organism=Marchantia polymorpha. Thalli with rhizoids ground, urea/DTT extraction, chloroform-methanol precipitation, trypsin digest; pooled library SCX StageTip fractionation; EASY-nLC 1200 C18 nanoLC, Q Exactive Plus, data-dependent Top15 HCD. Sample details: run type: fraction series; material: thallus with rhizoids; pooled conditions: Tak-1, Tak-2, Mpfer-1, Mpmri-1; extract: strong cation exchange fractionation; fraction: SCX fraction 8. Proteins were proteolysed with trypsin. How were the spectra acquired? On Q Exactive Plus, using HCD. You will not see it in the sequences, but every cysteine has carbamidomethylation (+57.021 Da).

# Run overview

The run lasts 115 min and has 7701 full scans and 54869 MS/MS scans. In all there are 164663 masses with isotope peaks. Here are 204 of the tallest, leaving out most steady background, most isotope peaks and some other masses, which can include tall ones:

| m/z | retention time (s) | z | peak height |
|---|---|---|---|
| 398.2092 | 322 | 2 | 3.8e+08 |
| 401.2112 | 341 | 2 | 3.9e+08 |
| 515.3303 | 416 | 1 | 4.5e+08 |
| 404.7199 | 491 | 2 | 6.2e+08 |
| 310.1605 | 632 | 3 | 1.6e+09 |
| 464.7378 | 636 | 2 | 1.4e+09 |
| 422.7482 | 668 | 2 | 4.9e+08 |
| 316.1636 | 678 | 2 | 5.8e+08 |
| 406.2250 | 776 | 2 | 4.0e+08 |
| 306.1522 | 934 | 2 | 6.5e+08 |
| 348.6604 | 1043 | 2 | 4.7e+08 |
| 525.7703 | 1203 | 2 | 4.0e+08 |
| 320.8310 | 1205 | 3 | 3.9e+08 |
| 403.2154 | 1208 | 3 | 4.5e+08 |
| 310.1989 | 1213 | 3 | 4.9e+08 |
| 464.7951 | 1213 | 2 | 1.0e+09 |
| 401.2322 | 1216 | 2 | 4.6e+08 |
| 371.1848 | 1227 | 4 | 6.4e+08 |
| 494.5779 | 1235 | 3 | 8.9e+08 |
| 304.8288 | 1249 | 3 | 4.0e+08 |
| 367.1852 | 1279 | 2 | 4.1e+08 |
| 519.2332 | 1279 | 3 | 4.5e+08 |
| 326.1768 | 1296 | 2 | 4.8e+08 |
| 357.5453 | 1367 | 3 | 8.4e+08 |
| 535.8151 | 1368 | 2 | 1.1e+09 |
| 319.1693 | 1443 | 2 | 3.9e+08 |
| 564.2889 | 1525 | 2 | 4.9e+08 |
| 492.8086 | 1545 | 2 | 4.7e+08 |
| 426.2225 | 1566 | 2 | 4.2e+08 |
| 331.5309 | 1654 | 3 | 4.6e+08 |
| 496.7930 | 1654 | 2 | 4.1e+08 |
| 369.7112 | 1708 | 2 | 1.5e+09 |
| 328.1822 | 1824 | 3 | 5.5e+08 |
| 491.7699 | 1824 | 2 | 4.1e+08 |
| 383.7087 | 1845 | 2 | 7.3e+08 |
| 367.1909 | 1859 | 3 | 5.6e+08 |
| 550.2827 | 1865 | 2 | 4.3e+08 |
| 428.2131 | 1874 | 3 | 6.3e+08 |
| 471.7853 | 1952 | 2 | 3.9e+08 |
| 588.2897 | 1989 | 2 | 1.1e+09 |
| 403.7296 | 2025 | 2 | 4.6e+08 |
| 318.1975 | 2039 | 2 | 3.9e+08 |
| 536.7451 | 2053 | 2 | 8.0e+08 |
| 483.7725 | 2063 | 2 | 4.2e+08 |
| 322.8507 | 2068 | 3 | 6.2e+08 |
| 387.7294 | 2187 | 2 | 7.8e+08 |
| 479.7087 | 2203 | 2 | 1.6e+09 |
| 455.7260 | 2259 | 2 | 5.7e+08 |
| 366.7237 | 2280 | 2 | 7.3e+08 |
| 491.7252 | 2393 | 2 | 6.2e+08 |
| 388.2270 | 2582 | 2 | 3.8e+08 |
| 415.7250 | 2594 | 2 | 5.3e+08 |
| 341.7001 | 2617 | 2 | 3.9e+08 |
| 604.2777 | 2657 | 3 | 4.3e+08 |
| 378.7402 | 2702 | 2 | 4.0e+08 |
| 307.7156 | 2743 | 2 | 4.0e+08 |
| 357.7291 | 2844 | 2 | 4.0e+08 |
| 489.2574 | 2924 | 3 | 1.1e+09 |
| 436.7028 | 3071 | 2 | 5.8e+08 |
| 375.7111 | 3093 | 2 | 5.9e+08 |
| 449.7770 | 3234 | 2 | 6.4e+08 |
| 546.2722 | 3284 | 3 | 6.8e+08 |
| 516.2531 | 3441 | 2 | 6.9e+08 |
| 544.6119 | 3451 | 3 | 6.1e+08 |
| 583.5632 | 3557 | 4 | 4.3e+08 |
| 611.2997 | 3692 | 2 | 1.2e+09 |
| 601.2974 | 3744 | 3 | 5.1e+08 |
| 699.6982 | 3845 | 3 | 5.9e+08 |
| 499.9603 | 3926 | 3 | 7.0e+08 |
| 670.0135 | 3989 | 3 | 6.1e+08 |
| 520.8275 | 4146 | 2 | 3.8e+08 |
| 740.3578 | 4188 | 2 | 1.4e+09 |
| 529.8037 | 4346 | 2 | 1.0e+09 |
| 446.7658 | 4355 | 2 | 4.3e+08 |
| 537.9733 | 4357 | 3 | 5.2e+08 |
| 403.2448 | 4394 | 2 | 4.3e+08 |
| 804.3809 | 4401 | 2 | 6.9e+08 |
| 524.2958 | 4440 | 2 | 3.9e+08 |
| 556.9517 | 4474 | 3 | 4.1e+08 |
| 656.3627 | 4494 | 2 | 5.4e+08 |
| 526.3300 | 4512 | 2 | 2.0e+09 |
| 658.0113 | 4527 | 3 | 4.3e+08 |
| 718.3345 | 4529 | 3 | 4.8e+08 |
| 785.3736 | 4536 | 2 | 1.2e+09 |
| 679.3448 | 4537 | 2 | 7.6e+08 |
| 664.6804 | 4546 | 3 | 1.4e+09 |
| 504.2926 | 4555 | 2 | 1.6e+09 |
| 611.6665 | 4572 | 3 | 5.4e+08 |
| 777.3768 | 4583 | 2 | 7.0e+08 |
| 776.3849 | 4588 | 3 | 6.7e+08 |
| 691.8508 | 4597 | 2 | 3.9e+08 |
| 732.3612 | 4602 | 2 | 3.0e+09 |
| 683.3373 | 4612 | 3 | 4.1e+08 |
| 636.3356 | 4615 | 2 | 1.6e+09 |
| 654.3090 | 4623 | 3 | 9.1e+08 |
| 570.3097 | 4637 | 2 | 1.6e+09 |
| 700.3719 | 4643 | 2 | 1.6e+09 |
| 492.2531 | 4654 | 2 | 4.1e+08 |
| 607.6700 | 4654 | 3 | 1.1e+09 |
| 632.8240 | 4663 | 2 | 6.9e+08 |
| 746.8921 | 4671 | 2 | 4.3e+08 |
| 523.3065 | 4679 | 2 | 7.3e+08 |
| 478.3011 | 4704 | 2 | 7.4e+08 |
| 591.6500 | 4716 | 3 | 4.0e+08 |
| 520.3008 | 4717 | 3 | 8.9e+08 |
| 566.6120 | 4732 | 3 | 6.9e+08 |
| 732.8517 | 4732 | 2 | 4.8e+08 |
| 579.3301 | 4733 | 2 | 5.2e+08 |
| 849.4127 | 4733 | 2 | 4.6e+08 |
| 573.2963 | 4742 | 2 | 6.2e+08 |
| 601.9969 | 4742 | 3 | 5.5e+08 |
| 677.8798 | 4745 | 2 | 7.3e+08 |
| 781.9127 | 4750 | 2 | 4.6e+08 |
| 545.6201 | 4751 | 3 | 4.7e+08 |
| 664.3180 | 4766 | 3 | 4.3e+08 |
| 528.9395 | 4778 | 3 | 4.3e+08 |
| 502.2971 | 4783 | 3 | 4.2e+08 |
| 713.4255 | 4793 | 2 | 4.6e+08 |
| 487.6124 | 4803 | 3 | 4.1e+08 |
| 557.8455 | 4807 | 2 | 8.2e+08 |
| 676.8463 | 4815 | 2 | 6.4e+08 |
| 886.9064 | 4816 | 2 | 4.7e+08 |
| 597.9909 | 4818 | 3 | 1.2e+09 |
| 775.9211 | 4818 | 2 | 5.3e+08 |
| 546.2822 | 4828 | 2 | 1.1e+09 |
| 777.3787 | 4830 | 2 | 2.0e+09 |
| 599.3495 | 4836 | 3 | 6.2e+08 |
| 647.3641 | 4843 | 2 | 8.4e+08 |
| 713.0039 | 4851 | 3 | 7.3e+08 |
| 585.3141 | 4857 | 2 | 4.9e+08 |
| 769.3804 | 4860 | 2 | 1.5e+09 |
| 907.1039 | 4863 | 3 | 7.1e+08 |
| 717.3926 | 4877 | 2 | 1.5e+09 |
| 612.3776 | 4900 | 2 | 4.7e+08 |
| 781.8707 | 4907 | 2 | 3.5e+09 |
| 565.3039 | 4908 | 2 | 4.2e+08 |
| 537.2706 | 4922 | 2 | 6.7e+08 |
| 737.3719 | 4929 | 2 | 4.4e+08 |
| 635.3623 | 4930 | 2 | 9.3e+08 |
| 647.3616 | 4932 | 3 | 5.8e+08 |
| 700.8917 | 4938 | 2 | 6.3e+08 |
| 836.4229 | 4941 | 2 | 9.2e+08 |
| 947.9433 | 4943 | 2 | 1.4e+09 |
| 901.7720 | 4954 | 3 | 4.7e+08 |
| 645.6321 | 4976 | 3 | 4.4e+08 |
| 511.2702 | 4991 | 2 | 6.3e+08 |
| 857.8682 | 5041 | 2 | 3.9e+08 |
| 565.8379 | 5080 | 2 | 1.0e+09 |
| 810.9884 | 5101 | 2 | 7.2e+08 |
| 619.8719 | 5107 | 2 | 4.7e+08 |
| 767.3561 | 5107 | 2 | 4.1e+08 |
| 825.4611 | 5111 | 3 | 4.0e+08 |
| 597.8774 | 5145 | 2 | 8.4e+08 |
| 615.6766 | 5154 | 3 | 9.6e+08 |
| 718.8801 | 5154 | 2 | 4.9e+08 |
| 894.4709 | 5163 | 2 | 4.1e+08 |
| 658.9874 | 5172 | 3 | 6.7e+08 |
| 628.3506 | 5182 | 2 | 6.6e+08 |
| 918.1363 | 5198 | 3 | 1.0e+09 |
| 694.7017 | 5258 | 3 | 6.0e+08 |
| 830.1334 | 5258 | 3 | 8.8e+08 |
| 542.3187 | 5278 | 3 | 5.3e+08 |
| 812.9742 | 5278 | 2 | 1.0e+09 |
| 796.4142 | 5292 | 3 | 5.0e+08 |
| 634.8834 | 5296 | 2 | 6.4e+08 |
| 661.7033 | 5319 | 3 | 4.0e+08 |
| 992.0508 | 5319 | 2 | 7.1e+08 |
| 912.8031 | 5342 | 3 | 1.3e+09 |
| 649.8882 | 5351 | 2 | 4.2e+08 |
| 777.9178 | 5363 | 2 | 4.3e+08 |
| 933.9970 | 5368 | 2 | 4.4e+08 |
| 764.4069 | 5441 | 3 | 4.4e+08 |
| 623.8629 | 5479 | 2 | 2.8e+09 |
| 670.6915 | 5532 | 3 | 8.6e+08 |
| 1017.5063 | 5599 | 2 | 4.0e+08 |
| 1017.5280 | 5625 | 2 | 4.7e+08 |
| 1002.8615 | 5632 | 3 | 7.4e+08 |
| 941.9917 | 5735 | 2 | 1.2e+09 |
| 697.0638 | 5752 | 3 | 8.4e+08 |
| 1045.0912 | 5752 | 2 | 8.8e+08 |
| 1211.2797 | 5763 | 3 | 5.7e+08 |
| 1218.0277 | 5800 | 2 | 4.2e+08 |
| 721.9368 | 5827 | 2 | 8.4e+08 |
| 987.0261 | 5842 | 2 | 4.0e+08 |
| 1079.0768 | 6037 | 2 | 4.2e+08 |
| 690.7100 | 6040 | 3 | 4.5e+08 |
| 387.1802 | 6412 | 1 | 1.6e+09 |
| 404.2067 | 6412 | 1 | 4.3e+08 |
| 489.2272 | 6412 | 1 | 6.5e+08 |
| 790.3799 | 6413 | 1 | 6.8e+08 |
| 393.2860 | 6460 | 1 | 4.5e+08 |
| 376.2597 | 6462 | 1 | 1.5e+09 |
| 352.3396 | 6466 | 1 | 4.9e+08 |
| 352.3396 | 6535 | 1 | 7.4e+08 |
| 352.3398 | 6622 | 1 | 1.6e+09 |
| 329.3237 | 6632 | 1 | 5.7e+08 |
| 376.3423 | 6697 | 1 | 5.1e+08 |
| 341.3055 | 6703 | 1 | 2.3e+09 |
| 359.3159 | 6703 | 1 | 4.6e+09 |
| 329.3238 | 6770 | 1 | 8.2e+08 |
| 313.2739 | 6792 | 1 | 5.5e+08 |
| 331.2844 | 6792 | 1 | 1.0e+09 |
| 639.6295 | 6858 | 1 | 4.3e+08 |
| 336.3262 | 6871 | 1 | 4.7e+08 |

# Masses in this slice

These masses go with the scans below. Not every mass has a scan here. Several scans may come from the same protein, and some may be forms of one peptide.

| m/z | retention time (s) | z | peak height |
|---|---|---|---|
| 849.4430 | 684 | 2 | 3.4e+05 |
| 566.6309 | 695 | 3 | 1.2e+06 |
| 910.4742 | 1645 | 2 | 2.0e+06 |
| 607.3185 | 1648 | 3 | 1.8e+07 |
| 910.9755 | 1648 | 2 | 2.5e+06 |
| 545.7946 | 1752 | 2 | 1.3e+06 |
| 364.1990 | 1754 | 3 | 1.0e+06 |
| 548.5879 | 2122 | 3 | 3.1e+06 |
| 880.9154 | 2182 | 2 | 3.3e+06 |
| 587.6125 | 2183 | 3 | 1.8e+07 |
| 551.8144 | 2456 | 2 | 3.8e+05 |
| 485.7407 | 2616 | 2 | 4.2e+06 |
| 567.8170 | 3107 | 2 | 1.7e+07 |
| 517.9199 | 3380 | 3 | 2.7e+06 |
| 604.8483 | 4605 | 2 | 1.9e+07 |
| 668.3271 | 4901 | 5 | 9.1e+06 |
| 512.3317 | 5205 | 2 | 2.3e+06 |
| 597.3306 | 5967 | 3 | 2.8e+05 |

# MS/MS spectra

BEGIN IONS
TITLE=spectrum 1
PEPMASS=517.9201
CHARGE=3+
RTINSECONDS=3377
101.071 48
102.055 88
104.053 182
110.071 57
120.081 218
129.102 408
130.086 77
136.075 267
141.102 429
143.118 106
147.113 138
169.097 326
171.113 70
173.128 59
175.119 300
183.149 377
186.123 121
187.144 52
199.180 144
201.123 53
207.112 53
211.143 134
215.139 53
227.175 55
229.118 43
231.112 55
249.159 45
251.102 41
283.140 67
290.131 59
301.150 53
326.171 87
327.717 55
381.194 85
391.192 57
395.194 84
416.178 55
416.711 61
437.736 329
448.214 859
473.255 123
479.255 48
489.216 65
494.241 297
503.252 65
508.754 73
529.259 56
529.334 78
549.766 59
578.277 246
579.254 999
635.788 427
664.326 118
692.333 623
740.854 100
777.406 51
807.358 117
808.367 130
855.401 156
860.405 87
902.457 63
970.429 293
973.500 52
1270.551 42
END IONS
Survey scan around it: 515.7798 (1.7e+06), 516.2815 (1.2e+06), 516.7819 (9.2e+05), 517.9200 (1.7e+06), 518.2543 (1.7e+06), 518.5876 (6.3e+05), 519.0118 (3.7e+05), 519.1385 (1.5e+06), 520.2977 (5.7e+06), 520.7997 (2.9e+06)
Explained peaks: E immonium (102.06), M immonium (104.05), Y immonium (136.08), a2 (141.10), b2 (169.10), y1 (175.12), internal PI-CO (183.15), internal GK (186.12), internal ID-CO (201.12), internal PI (211.14), internal ID (229.12), y5++ (290.13), internal DGK (301.15), internal PID (326.17), y3 (391.19), internal DGKD (416.18), y4 (448.21), y13+++ (494.24), y9++ (549.77), y10++ (578.28), y5 (579.25), y11++ (635.79), y6 (692.33), y13++ (740.85), y7 (855.40), b8 (860.41), y8 (970.43), b9 (973.50)
Candidate: APIDGKDYLMGSER (confidence 99%)
Protein: Enoyl reductase (ER) domain-containing protein (AXG93_3426s1230, A0A176VC57)

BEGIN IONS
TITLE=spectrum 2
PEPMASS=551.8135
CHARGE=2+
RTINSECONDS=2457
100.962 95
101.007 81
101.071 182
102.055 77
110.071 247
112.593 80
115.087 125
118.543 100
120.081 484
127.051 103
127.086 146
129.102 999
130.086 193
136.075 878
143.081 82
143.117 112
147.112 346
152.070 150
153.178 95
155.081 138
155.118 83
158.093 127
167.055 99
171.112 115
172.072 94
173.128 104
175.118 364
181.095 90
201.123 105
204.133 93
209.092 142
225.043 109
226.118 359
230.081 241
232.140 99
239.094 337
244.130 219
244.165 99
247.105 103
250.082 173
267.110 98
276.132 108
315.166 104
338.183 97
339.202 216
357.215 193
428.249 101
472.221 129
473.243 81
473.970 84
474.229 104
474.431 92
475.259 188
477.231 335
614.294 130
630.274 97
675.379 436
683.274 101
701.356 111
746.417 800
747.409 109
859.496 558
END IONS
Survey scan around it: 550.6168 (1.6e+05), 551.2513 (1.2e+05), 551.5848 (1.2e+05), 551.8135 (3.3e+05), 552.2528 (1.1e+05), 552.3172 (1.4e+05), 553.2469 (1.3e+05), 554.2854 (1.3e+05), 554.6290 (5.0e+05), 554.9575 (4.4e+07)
Explained peaks: y1-NH3 (158.09), y1 (175.12), b2-H2O (226.12), b2 (244.13), b3-H2O (339.20), b3 (357.22), b4 (428.25), y5 (475.26), y7 (675.38), y8 (746.42), y9 (859.50)
Candidate: DKLASIAASAR (confidence 80%)
Protein: DNA mismatch repair proteins mutS family domain-containing protein (AXG93_4080s1100, A0A176VUZ9), if the peptide is right

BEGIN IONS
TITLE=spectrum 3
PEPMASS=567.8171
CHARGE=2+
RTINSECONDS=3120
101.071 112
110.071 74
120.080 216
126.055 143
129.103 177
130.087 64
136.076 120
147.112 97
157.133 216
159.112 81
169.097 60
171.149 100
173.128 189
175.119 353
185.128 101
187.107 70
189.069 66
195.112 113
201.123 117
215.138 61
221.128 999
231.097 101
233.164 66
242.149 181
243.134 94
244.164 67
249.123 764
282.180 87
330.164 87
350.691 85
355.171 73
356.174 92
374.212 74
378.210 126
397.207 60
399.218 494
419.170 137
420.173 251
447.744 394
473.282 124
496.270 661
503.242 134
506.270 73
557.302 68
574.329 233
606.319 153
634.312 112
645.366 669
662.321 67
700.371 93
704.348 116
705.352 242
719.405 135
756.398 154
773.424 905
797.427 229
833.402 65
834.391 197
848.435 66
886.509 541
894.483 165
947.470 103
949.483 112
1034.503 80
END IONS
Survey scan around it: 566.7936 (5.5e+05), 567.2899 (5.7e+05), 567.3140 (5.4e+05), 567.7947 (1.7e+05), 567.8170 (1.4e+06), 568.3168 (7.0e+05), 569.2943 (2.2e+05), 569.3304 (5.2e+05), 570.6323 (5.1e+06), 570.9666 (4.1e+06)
Explained peaks: Q immonium (101.07), F immonium (120.08), y1 (175.12), a2 (221.13), internal IQ (242.15), b2 (249.12), y7-H2O++ (378.21), y4 (473.28), y5-NH3 (557.30), y5 (574.33), y6 (645.37), y7-NH3 (756.40), y7 (773.42), y8 (886.51)
Candidate: TFIQATQAVR (confidence 99%)
Protein: Enoyl reductase (ER) domain-containing protein (AXG93_3426s1230, A0A176VC57)

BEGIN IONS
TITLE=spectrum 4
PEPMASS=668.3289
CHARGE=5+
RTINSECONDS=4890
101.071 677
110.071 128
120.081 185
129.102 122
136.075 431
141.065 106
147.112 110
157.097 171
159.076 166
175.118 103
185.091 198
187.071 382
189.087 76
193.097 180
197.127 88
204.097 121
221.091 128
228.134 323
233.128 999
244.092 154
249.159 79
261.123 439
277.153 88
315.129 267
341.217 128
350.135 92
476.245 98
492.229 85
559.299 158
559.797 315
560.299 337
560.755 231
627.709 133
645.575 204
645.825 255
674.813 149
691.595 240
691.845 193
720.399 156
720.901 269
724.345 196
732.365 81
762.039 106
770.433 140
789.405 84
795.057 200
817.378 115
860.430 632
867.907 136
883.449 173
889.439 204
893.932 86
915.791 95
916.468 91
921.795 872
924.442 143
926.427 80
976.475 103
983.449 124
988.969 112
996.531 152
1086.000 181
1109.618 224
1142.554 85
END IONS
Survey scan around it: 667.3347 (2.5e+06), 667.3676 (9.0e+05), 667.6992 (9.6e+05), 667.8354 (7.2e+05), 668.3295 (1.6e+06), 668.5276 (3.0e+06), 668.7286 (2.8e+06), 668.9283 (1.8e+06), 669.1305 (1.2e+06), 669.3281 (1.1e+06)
Explained peaks: Q immonium (101.07), H immonium (110.07), Y immonium (136.08), internal PS-CO (157.10), a2 (159.08), y1 (175.12), internal PS (185.09), b2 (187.07), internal PV (197.13), internal PY-CO (233.13), internal DQ (244.09), internal PY (261.12), b3 (315.13), y4 (476.25), y9++ (492.23), y10++ (560.76), y12++ (674.81), y13++ (724.35), y21+++ (762.04), y22+++ (795.06), y15++ (817.38), y24+++ (860.43), y16++ (867.91), y25+++ (889.44), y26+++ (921.80), y17++ (924.44), y8 (926.43), y9 (983.45), y18++ (988.97), y20++ (1086.00), y21++ (1142.55)
Candidate: ADQPYPSPVVLGHEITGEVVEHGPHTDEATR (confidence 99%)
Protein: Enoyl reductase (ER) domain-containing protein (AXG93_3426s1230, A0A176VC57)

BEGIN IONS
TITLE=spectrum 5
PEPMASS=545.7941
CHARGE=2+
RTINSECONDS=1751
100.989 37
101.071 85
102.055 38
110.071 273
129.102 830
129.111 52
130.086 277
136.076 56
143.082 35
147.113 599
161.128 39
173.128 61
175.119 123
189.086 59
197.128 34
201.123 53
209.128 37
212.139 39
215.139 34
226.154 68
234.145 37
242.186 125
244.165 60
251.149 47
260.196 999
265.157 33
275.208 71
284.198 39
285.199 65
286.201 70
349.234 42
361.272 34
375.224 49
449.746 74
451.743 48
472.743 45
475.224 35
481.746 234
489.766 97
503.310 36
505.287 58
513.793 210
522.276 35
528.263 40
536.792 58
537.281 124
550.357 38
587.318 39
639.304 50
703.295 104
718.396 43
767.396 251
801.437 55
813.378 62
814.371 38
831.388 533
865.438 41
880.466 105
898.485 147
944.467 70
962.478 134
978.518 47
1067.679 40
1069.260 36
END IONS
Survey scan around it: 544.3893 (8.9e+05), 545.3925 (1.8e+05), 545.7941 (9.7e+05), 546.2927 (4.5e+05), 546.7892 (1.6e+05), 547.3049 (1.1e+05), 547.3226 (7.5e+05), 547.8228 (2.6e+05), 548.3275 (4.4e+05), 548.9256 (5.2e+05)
Explained peaks: E immonium (102.06), y1-H2O (129.10), y1-NH3 (130.09), y1 (147.11), internal TI-H2O (197.13), b2-NH3 (209.13), internal TI (215.14), b2 (226.15), y2-H2O (242.19), y2 (260.20), y3 (375.22), y8-CH4SO++ (449.75), b8++ (472.74), y8++ (481.75), precursor-CH4SO++ (513.79), precursor-H2O++ (536.79), precursor-NH3++ (537.28), b5 (587.32), internal PM[+15.9949]TIED (703.30), y6 (718.40), b7-CH4SO (767.40), y7-CH4SO (801.44), b7-H2O (813.38), b7-NH3 (814.37), b7 (831.39), y7 (865.44), y8-CH4SO (898.49), b8 (944.47), y8 (962.48)
Candidate: KPM[+15.9949]TIEDLK (confidence 99%)
Protein: Enoyl reductase (ER) domain-containing protein (AXG93_3426s1230, A0A176VC57)

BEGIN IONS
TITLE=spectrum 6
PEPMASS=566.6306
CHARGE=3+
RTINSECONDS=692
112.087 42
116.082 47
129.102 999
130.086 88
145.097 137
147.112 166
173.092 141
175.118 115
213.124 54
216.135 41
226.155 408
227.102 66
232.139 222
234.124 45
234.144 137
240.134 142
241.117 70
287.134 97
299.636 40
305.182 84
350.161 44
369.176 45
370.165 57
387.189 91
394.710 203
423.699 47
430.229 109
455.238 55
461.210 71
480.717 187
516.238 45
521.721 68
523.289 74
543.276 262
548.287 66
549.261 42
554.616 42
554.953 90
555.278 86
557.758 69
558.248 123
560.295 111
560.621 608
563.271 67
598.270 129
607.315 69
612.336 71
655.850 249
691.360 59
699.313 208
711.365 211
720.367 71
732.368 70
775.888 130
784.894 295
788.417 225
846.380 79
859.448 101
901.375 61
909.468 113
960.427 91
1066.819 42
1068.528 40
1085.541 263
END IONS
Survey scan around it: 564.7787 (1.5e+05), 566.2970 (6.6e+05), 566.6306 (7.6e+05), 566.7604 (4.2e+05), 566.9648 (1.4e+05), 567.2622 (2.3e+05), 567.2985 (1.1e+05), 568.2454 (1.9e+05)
Explained peaks: y1-H2O (129.10), y1-NH3 (130.09), y1 (147.11), y2-H2O (216.14), internal PK (226.16), internal EP (227.10), y2 (234.14), b2-H2O (240.13), b2-NH3 (241.12), y3 (305.18), b3-H2O (369.18), b3-NH3 (370.17), b3 (387.19), y7++ (394.71), y8++ (430.23), b8++ (455.24), internal PKPEA (523.29), y10++ (543.28), internal PKEEA (555.28), precursor-H2O+++ (560.30), precursor-NH3+++ (560.62), y5 (563.27), y11++ (607.32), b5 (612.34), y12++ (655.85), y6 (691.36), y13-H2O++ (711.37), y13++ (720.37), b13++ (732.37), b14++ (775.89), y14++ (784.89), y7 (788.42), y8 (859.45), b8 (909.47), y10-NH3 (1068.53), y10 (1085.54)
Candidate: KEEPKPEAPKEEASK at M+1 (confidence 99%)
Protein: Uncharacterized protein (AXG93_1193s1030, A0A176WKX2)

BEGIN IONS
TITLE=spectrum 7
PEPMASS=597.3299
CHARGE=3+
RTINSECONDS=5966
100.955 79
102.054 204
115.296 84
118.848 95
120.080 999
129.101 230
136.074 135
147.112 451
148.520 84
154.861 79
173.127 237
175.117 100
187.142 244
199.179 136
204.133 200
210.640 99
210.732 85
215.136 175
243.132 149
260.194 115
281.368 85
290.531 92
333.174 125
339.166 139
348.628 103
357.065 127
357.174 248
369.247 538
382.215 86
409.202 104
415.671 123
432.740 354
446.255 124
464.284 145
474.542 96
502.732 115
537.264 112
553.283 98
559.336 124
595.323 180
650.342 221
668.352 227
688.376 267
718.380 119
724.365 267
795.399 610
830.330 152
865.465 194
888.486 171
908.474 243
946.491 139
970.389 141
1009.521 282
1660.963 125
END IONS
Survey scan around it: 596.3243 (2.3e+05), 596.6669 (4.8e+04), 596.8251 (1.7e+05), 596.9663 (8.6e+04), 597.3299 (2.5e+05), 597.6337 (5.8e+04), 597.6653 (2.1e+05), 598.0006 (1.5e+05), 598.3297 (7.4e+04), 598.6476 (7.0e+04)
Explained peaks: E immonium (102.05), F immonium (120.08), y1-H2O (129.10), y1 (147.11), internal TI-CO (187.14), y3++ (204.13), internal TI (215.14), y2 (260.19), b3-H2O (339.17), b3 (357.17), y4 (464.28), b5-H2O (537.26), y5 (595.32), b6-H2O (650.34), b6 (668.35), y6 (724.37), y7 (795.40), b8-NH3 (865.47), y8 (908.47), y9 (1009.52)
Candidate: QDLPTIITLAEMGFLK (confidence 99%)
Protein: Enoyl reductase (ER) domain-containing protein (AXG93_3426s1230, A0A176VC57)

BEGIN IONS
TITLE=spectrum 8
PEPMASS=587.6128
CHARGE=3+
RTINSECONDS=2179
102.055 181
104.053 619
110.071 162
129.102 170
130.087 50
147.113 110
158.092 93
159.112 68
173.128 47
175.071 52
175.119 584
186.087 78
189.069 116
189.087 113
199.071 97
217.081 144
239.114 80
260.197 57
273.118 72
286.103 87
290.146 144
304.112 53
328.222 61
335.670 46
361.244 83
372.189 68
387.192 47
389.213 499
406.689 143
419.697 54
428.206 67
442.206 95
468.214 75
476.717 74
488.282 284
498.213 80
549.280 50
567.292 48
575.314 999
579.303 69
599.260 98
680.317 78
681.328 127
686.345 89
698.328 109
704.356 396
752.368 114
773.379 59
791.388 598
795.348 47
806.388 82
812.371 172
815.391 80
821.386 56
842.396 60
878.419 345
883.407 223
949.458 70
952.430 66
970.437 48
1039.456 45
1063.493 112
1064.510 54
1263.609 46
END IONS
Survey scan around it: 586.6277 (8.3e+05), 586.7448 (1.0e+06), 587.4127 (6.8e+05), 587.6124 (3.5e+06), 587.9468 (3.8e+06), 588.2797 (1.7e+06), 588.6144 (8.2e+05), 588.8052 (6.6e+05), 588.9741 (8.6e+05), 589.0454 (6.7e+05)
Explained peaks: E immonium (102.06), M immonium (104.05), H immonium (110.07), y1-NH3 (158.09), internal SS (175.07), y1 (175.12), internal NA (186.09), b2 (189.07), internal SE-CO (189.09), internal SE-H2O (199.07), internal SE (217.08), internal TH (239.11), y2-NH3 (273.12), internal SSE-H2O (286.10), y2 (290.15), internal SSE (304.11), y3-NH3 (372.19), y7-H2O++ (387.19), y3 (389.21), b8++ (406.69), b9++ (442.21), b10-H2O++ (476.72), y4 (488.28), b5 (498.21), y5 (575.31), b6 (599.26), b7-H2O (680.32), y6-H2O (686.35), b7 (698.33), y6 (704.36), y7-H2O (773.38), y7 (791.39), b8-NH3 (795.35), y16-H2O++ (806.39), b8 (812.37), y16++ (815.39), y8 (878.42), b9 (883.41), y9 (949.46), b10-H2O (952.43), b10 (970.44), b11-H2O (1039.46), y10 (1063.49), y12 (1263.61)
Candidate: MGATHTVNASSESVVDR (confidence 99%)
Protein: Enoyl reductase (ER) domain-containing protein (AXG93_3426s1230, A0A176VC57)

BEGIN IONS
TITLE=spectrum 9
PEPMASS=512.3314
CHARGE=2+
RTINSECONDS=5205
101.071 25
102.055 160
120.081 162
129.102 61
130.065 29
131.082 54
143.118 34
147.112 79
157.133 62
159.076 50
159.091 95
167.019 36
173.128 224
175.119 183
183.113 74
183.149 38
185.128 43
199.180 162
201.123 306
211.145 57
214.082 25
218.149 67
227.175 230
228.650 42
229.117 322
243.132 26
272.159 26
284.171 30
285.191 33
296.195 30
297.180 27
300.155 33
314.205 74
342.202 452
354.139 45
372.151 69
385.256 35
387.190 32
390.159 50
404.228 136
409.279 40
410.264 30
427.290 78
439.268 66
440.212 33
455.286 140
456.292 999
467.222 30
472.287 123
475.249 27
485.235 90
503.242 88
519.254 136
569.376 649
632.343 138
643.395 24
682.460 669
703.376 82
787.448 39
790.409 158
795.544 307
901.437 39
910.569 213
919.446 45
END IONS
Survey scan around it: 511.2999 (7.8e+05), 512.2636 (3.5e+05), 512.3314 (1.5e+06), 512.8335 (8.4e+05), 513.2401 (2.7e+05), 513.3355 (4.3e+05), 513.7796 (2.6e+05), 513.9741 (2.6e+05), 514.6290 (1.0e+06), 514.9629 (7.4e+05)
Explained peaks: internal IA-CO (157.13), y1 (175.12), internal LP-CO (183.15), internal IA (185.13), internal IL-CO (199.18), a2 (201.12), internal LP (211.15), internal IL (227.18), y4++ (228.65), b2 (229.12), y5++ (285.19), a3 (314.21), b3 (342.20), a4 (427.29), y4-NH3 (439.27), b4 (455.29), y4 (456.29), y5 (569.38), y6 (682.46), y7 (795.54), y8 (910.57)
Candidate: LDILLPIAR (confidence 99%)
Protein: DNA mismatch repair proteins mutS family domain-containing protein (AXG93_4080s1100, A0A176VUZ9)
Looks chimeric with: LSGSSALESALDWAK [z=3] - y1 (147.11), y2 (218.15), y3 (404.23), b6 (503.24), y4 (519.25), y5 (632.34), y6 (703.38), y7 (790.41), y8 (919.45)

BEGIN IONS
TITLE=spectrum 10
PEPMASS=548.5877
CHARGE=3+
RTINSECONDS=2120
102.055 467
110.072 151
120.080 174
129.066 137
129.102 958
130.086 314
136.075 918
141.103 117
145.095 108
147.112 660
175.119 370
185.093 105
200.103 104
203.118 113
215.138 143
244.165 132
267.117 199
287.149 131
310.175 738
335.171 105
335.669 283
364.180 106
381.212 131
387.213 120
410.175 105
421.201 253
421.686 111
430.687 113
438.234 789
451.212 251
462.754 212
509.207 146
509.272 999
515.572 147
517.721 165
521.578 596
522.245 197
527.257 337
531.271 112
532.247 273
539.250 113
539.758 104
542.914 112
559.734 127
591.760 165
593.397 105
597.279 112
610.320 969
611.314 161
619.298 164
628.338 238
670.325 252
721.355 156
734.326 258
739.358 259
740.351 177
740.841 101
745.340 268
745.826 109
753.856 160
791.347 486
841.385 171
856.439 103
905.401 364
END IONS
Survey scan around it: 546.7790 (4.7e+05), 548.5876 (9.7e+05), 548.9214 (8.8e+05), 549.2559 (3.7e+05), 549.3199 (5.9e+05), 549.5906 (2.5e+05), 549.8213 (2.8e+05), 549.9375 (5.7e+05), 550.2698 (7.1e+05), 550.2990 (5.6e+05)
Explained peaks: none made
Candidate: no confident match

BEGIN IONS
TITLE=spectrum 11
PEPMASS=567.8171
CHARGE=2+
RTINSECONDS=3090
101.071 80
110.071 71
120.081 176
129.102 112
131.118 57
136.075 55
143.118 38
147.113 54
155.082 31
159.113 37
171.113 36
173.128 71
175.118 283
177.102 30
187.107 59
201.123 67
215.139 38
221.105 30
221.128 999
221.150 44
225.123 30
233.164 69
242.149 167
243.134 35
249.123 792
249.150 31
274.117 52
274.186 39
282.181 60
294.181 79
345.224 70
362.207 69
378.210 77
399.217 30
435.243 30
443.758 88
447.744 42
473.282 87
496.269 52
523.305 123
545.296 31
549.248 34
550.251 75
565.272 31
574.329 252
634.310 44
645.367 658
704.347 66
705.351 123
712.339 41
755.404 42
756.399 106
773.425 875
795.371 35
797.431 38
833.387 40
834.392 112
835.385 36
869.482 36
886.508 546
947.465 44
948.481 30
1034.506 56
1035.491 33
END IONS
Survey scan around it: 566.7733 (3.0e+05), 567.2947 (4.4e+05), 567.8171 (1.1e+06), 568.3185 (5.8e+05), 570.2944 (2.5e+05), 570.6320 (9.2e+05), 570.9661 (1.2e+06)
The same precursor as scan 3. Shared peaks include scan 3's b2, y1, y4, y5, y6, y7 and y8.
Explained peaks: Q immonium (101.07), F immonium (120.08), internal AV-CO (143.12), internal AV (171.11), y1 (175.12), a2 (221.13), internal IQ (242.15), b2 (249.12), y2 (274.19), y3 (345.22), b3 (362.21), y7-H2O++ (378.21), y8-NH3++ (435.24), y8++ (443.76), y4 (473.28), y5 (574.33), y6 (645.37), y7-NH3 (756.40), y7 (773.43), y8-NH3 (869.48), y8 (886.51)
Candidate: TFIQATQAVR (confidence 99%)
Protein: Enoyl reductase (ER) domain-containing protein (AXG93_3426s1230, A0A176VC57)

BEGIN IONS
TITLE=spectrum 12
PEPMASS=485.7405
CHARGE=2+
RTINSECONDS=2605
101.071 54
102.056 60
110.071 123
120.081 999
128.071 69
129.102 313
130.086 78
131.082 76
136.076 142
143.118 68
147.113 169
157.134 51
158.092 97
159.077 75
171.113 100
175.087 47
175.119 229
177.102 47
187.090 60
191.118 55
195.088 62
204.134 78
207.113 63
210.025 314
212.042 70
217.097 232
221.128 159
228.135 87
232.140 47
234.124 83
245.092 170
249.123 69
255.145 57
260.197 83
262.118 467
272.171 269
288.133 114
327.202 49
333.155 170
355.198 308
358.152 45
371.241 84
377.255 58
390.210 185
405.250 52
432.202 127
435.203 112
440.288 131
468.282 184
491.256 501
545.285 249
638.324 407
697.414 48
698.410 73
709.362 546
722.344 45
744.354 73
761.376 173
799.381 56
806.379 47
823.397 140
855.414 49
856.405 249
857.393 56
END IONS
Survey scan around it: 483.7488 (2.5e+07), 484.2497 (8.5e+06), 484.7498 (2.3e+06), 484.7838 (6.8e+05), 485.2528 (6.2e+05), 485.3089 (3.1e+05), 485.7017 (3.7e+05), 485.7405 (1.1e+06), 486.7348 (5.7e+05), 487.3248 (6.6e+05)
Explained peaks: F immonium (120.08), internal TG-CO (131.08), y1-NH3 (158.09), internal TG (159.08), y1 (175.12), internal FT-CO (221.13), y2 (232.14), a2 (234.12), b2-NH3 (245.09), internal FT (249.12), b2 (262.12), b3 (333.16), y4 (390.21), y5 (491.26), y6 (638.32), y7 (709.36), y8-NH3 (806.38), y8 (823.40)
Candidate: FNAFTGTGR (confidence 99%)
Protein: Uncharacterized protein (AXG93_1193s1030, A0A176WKX2)

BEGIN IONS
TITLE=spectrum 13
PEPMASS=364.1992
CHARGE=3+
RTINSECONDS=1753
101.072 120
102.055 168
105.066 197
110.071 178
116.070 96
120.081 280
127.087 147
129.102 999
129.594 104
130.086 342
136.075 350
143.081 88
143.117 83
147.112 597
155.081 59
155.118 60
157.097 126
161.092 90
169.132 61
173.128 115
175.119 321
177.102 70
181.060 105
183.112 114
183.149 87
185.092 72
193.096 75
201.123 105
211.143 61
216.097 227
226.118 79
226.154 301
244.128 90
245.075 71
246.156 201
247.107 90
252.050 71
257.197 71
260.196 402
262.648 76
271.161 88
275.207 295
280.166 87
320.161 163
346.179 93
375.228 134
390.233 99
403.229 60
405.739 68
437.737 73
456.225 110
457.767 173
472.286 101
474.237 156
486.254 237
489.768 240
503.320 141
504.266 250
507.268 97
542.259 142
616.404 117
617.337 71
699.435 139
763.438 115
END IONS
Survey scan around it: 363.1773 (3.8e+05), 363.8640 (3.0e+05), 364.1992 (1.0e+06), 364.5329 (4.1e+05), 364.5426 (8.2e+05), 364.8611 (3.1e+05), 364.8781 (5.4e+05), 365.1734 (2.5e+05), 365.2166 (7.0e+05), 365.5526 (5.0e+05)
Same neutral mass as scan 5, in a different charge state and at about the same time. Shared peaks include that scan's b2, y1 and y2.
Explained peaks: E immonium (102.06), b2-NH3++ (105.07), y1-H2O (129.10), y1-NH3 (130.09), y1 (147.11), b2 (226.15), y2 (260.20), b4-H2O (456.23), b4 (474.24), y4-H2O (486.25), y4 (504.27)
Candidate: KPM[+15.9949]TIEDLK (confidence 99%)
Protein: Enoyl reductase (ER) domain-containing protein (AXG93_3426s1230, A0A176VC57)
Looks chimeric with: LSQM[+15.9949]ILDKK [z=3] - b2 (201.12), y2 (275.21), y3 (390.23), y4 (503.32), y5 (616.40), y6 (763.44)

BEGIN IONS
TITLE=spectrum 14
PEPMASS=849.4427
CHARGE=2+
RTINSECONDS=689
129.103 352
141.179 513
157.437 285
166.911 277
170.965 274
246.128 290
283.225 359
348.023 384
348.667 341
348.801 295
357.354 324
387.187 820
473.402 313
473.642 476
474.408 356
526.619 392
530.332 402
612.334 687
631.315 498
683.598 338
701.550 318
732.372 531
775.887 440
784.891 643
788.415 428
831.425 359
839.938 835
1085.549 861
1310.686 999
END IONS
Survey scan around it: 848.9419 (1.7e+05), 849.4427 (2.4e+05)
Explained peaks: y1-H2O (129.10), b3 (387.19), b5 (612.33), b13++ (732.37), b14++ (775.89), y14++ (784.89), y7 (788.42), precursor-H2O++ (839.94), y10 (1085.55), y12 (1310.69)
Candidate: KEEPKPEAPKEEASK at M+1 (confidence 90%)
Protein: Uncharacterized protein (AXG93_1193s1030, A0A176WKX2)

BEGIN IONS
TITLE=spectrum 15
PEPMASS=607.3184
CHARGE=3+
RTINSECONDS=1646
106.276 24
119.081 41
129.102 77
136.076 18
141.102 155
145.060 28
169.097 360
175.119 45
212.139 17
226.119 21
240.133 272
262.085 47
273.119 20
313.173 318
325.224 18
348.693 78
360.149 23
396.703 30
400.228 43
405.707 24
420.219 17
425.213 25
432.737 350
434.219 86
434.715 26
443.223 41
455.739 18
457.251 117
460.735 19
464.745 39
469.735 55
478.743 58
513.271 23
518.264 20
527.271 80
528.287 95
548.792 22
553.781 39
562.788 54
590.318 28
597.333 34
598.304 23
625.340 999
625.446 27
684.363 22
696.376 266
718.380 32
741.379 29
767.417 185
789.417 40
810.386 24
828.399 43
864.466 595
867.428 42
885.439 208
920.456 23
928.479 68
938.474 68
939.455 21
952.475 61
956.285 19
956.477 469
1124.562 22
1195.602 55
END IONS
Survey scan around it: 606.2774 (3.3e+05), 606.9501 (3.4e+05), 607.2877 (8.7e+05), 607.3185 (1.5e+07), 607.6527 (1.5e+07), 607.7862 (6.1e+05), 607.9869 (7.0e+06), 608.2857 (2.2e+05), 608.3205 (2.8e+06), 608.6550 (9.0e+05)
Explained peaks: internal AP-CO (141.10), internal GS (145.06), internal AP (169.10), y1 (175.12), internal PQ (226.12), internal APA (240.13), internal GSGA (273.12), y6++ (313.17), b3 (325.22), y7++ (348.69), y3 (400.23), b10-H2O++ (405.71), y9++ (432.74), b11-H2O++ (434.22), b11-NH3++ (434.72), b11++ (443.22), y4 (457.25), b12-H2O++ (469.74), b12++ (478.74), b13-H2O++ (518.26), b13++ (527.27), y5 (528.29), b14-H2O++ (553.78), b14++ (562.79), b7 (597.33), b15++ (598.30), y6 (625.34), b8 (684.36), y7 (696.38), y8 (767.42), y9 (864.47), b11-H2O (867.43), b11 (885.44), a12 (928.48), b12-H2O (938.47), b12-NH3 (939.46), b12 (956.48), b14 (1124.56), b15 (1195.60)
Candidate: KPVGSGASGSGAPAAPAGPQR (confidence 99%)
Protein: Uncharacterized protein (AXG93_1193s1030, A0A176WKX2)

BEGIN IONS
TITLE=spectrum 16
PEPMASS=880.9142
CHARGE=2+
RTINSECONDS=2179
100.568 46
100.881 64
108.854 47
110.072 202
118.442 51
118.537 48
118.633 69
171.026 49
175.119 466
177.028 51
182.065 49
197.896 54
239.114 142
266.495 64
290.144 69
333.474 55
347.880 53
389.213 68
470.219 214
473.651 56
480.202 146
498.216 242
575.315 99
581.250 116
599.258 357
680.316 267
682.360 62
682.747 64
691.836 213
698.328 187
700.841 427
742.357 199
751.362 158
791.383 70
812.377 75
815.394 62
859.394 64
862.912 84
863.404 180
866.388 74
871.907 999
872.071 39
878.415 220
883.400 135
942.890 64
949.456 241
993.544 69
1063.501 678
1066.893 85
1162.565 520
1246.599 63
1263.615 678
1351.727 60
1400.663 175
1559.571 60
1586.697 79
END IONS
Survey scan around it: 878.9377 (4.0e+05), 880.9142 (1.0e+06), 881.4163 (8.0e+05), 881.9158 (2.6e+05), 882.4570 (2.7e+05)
Same neutral mass as scan 8, in a different charge state and at about the same time. Shared peaks include that scan's y3, y5, y7, y8, y9, y10, y12 and y16++.
Explained peaks: H immonium (110.07), y1 (175.12), internal TH (239.11), y2 (290.14), y3 (389.21), a5 (470.22), b5-H2O (480.20), b5 (498.22), y5 (575.32), b6-H2O (581.25), b6 (599.26), b7-H2O (680.32), y13-H2O++ (691.84), b7 (698.33), y13++ (700.84), y14-H2O++ (742.36), y14++ (751.36), y7 (791.38), b8 (812.38), y16++ (815.39), b9-NH3 (866.39), precursor-H2O++ (871.91), y8 (878.42), b9 (883.40), y9 (949.46), y10 (1063.50), y11 (1162.57), y12-NH3 (1246.60), y12 (1263.62), y13 (1400.66), b16 (1586.70)
Candidate: MGATHTVNASSESVVDR (confidence 99%)
Protein: Enoyl reductase (ER) domain-containing protein (AXG93_3426s1230, A0A176VC57)

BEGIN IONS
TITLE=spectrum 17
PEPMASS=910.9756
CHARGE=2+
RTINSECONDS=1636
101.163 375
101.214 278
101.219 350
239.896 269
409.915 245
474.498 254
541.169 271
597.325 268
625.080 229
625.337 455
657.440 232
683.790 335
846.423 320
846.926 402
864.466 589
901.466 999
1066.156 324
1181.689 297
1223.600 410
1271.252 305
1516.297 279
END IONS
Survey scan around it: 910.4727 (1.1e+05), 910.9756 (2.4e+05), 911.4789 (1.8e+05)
Explained peaks: b7 (597.33), y6 (625.34), y20++ (846.42), y20++ isotope (846.93), y9 (864.47), precursor-H2O++ (901.47), y14 (1223.60)
Candidate: KPVGSGASGSGAPAAPAGPQR at M+1 (confidence 60%)
Protein: Uncharacterized protein (AXG93_1193s1030, A0A176WKX2), if the peptide is right

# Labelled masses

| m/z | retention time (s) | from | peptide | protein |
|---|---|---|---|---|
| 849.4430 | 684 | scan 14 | KEEPKPEAPKEEASK at M+1 | Uncharacterized protein (A0A176WKX2) |
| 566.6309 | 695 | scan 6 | KEEPKPEAPKEEASK at M+1 | Uncharacterized protein (A0A176WKX2) |
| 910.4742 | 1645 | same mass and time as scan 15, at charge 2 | KPVGSGASGSGAPAAPAGPQR | Uncharacterized protein (A0A176WKX2) |
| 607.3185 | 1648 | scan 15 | KPVGSGASGSGAPAAPAGPQR | Uncharacterized protein (A0A176WKX2) |
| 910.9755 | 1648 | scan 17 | KPVGSGASGSGAPAAPAGPQR at M+1 (uncertain) | Uncharacterized protein (A0A176WKX2), if the peptide is right |
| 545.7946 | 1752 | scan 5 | KPM[+15.9949]TIEDLK | Enoyl reductase (ER) domain-containing protein (A0A176VC57) |
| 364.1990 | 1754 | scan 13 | KPM[+15.9949]TIEDLK | Enoyl reductase (ER) domain-containing protein (A0A176VC57) |
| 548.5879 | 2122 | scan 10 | no label | - |
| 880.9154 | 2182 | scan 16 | MGATHTVNASSESVVDR | Enoyl reductase (ER) domain-containing protein (A0A176VC57) |
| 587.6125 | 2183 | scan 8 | MGATHTVNASSESVVDR | Enoyl reductase (ER) domain-containing protein (A0A176VC57) |
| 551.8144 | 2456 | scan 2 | DKLASIAASAR (uncertain) | DNA mismatch repair proteins mutS family domain-containing protein (A0A176VUZ9), if the peptide is right |
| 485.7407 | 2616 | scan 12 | FNAFTGTGR | Uncharacterized protein (A0A176WKX2) |
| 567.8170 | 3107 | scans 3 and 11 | TFIQATQAVR | Enoyl reductase (ER) domain-containing protein (A0A176VC57) |
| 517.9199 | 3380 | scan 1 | APIDGKDYLMGSER | Enoyl reductase (ER) domain-containing protein (A0A176VC57) |
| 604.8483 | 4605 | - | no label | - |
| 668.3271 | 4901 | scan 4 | ADQPYPSPVVLGHEITGEVVEHGPHTDEATR | Enoyl reductase (ER) domain-containing protein (A0A176VC57) |
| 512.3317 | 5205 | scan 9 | LDILLPIAR | DNA mismatch repair proteins mutS family domain-containing protein (A0A176VUZ9) |
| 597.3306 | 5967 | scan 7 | QDLPTIITLAEMGFLK | Enoyl reductase (ER) domain-containing protein (A0A176VC57) |

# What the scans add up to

- Scans 1, 3, 4, 5, 7, 8, 11, 13 and 16: 6 peptides of Enoyl reductase (ER) domain-containing protein (AXG93_3426s1230, A0A176VC57). These scans cover residues 42-55, 68-76, 104-134, 291-307, 329-338 and 379-394 of its 435 residues.
- Scans 6, 12, 14 and 15: 3 peptides of Uncharacterized protein (AXG93_1193s1030, A0A176WKX2). These scans cover residues 221-229, 259-279 and 302-316 of its 329 residues. Scan 17 may belong here too.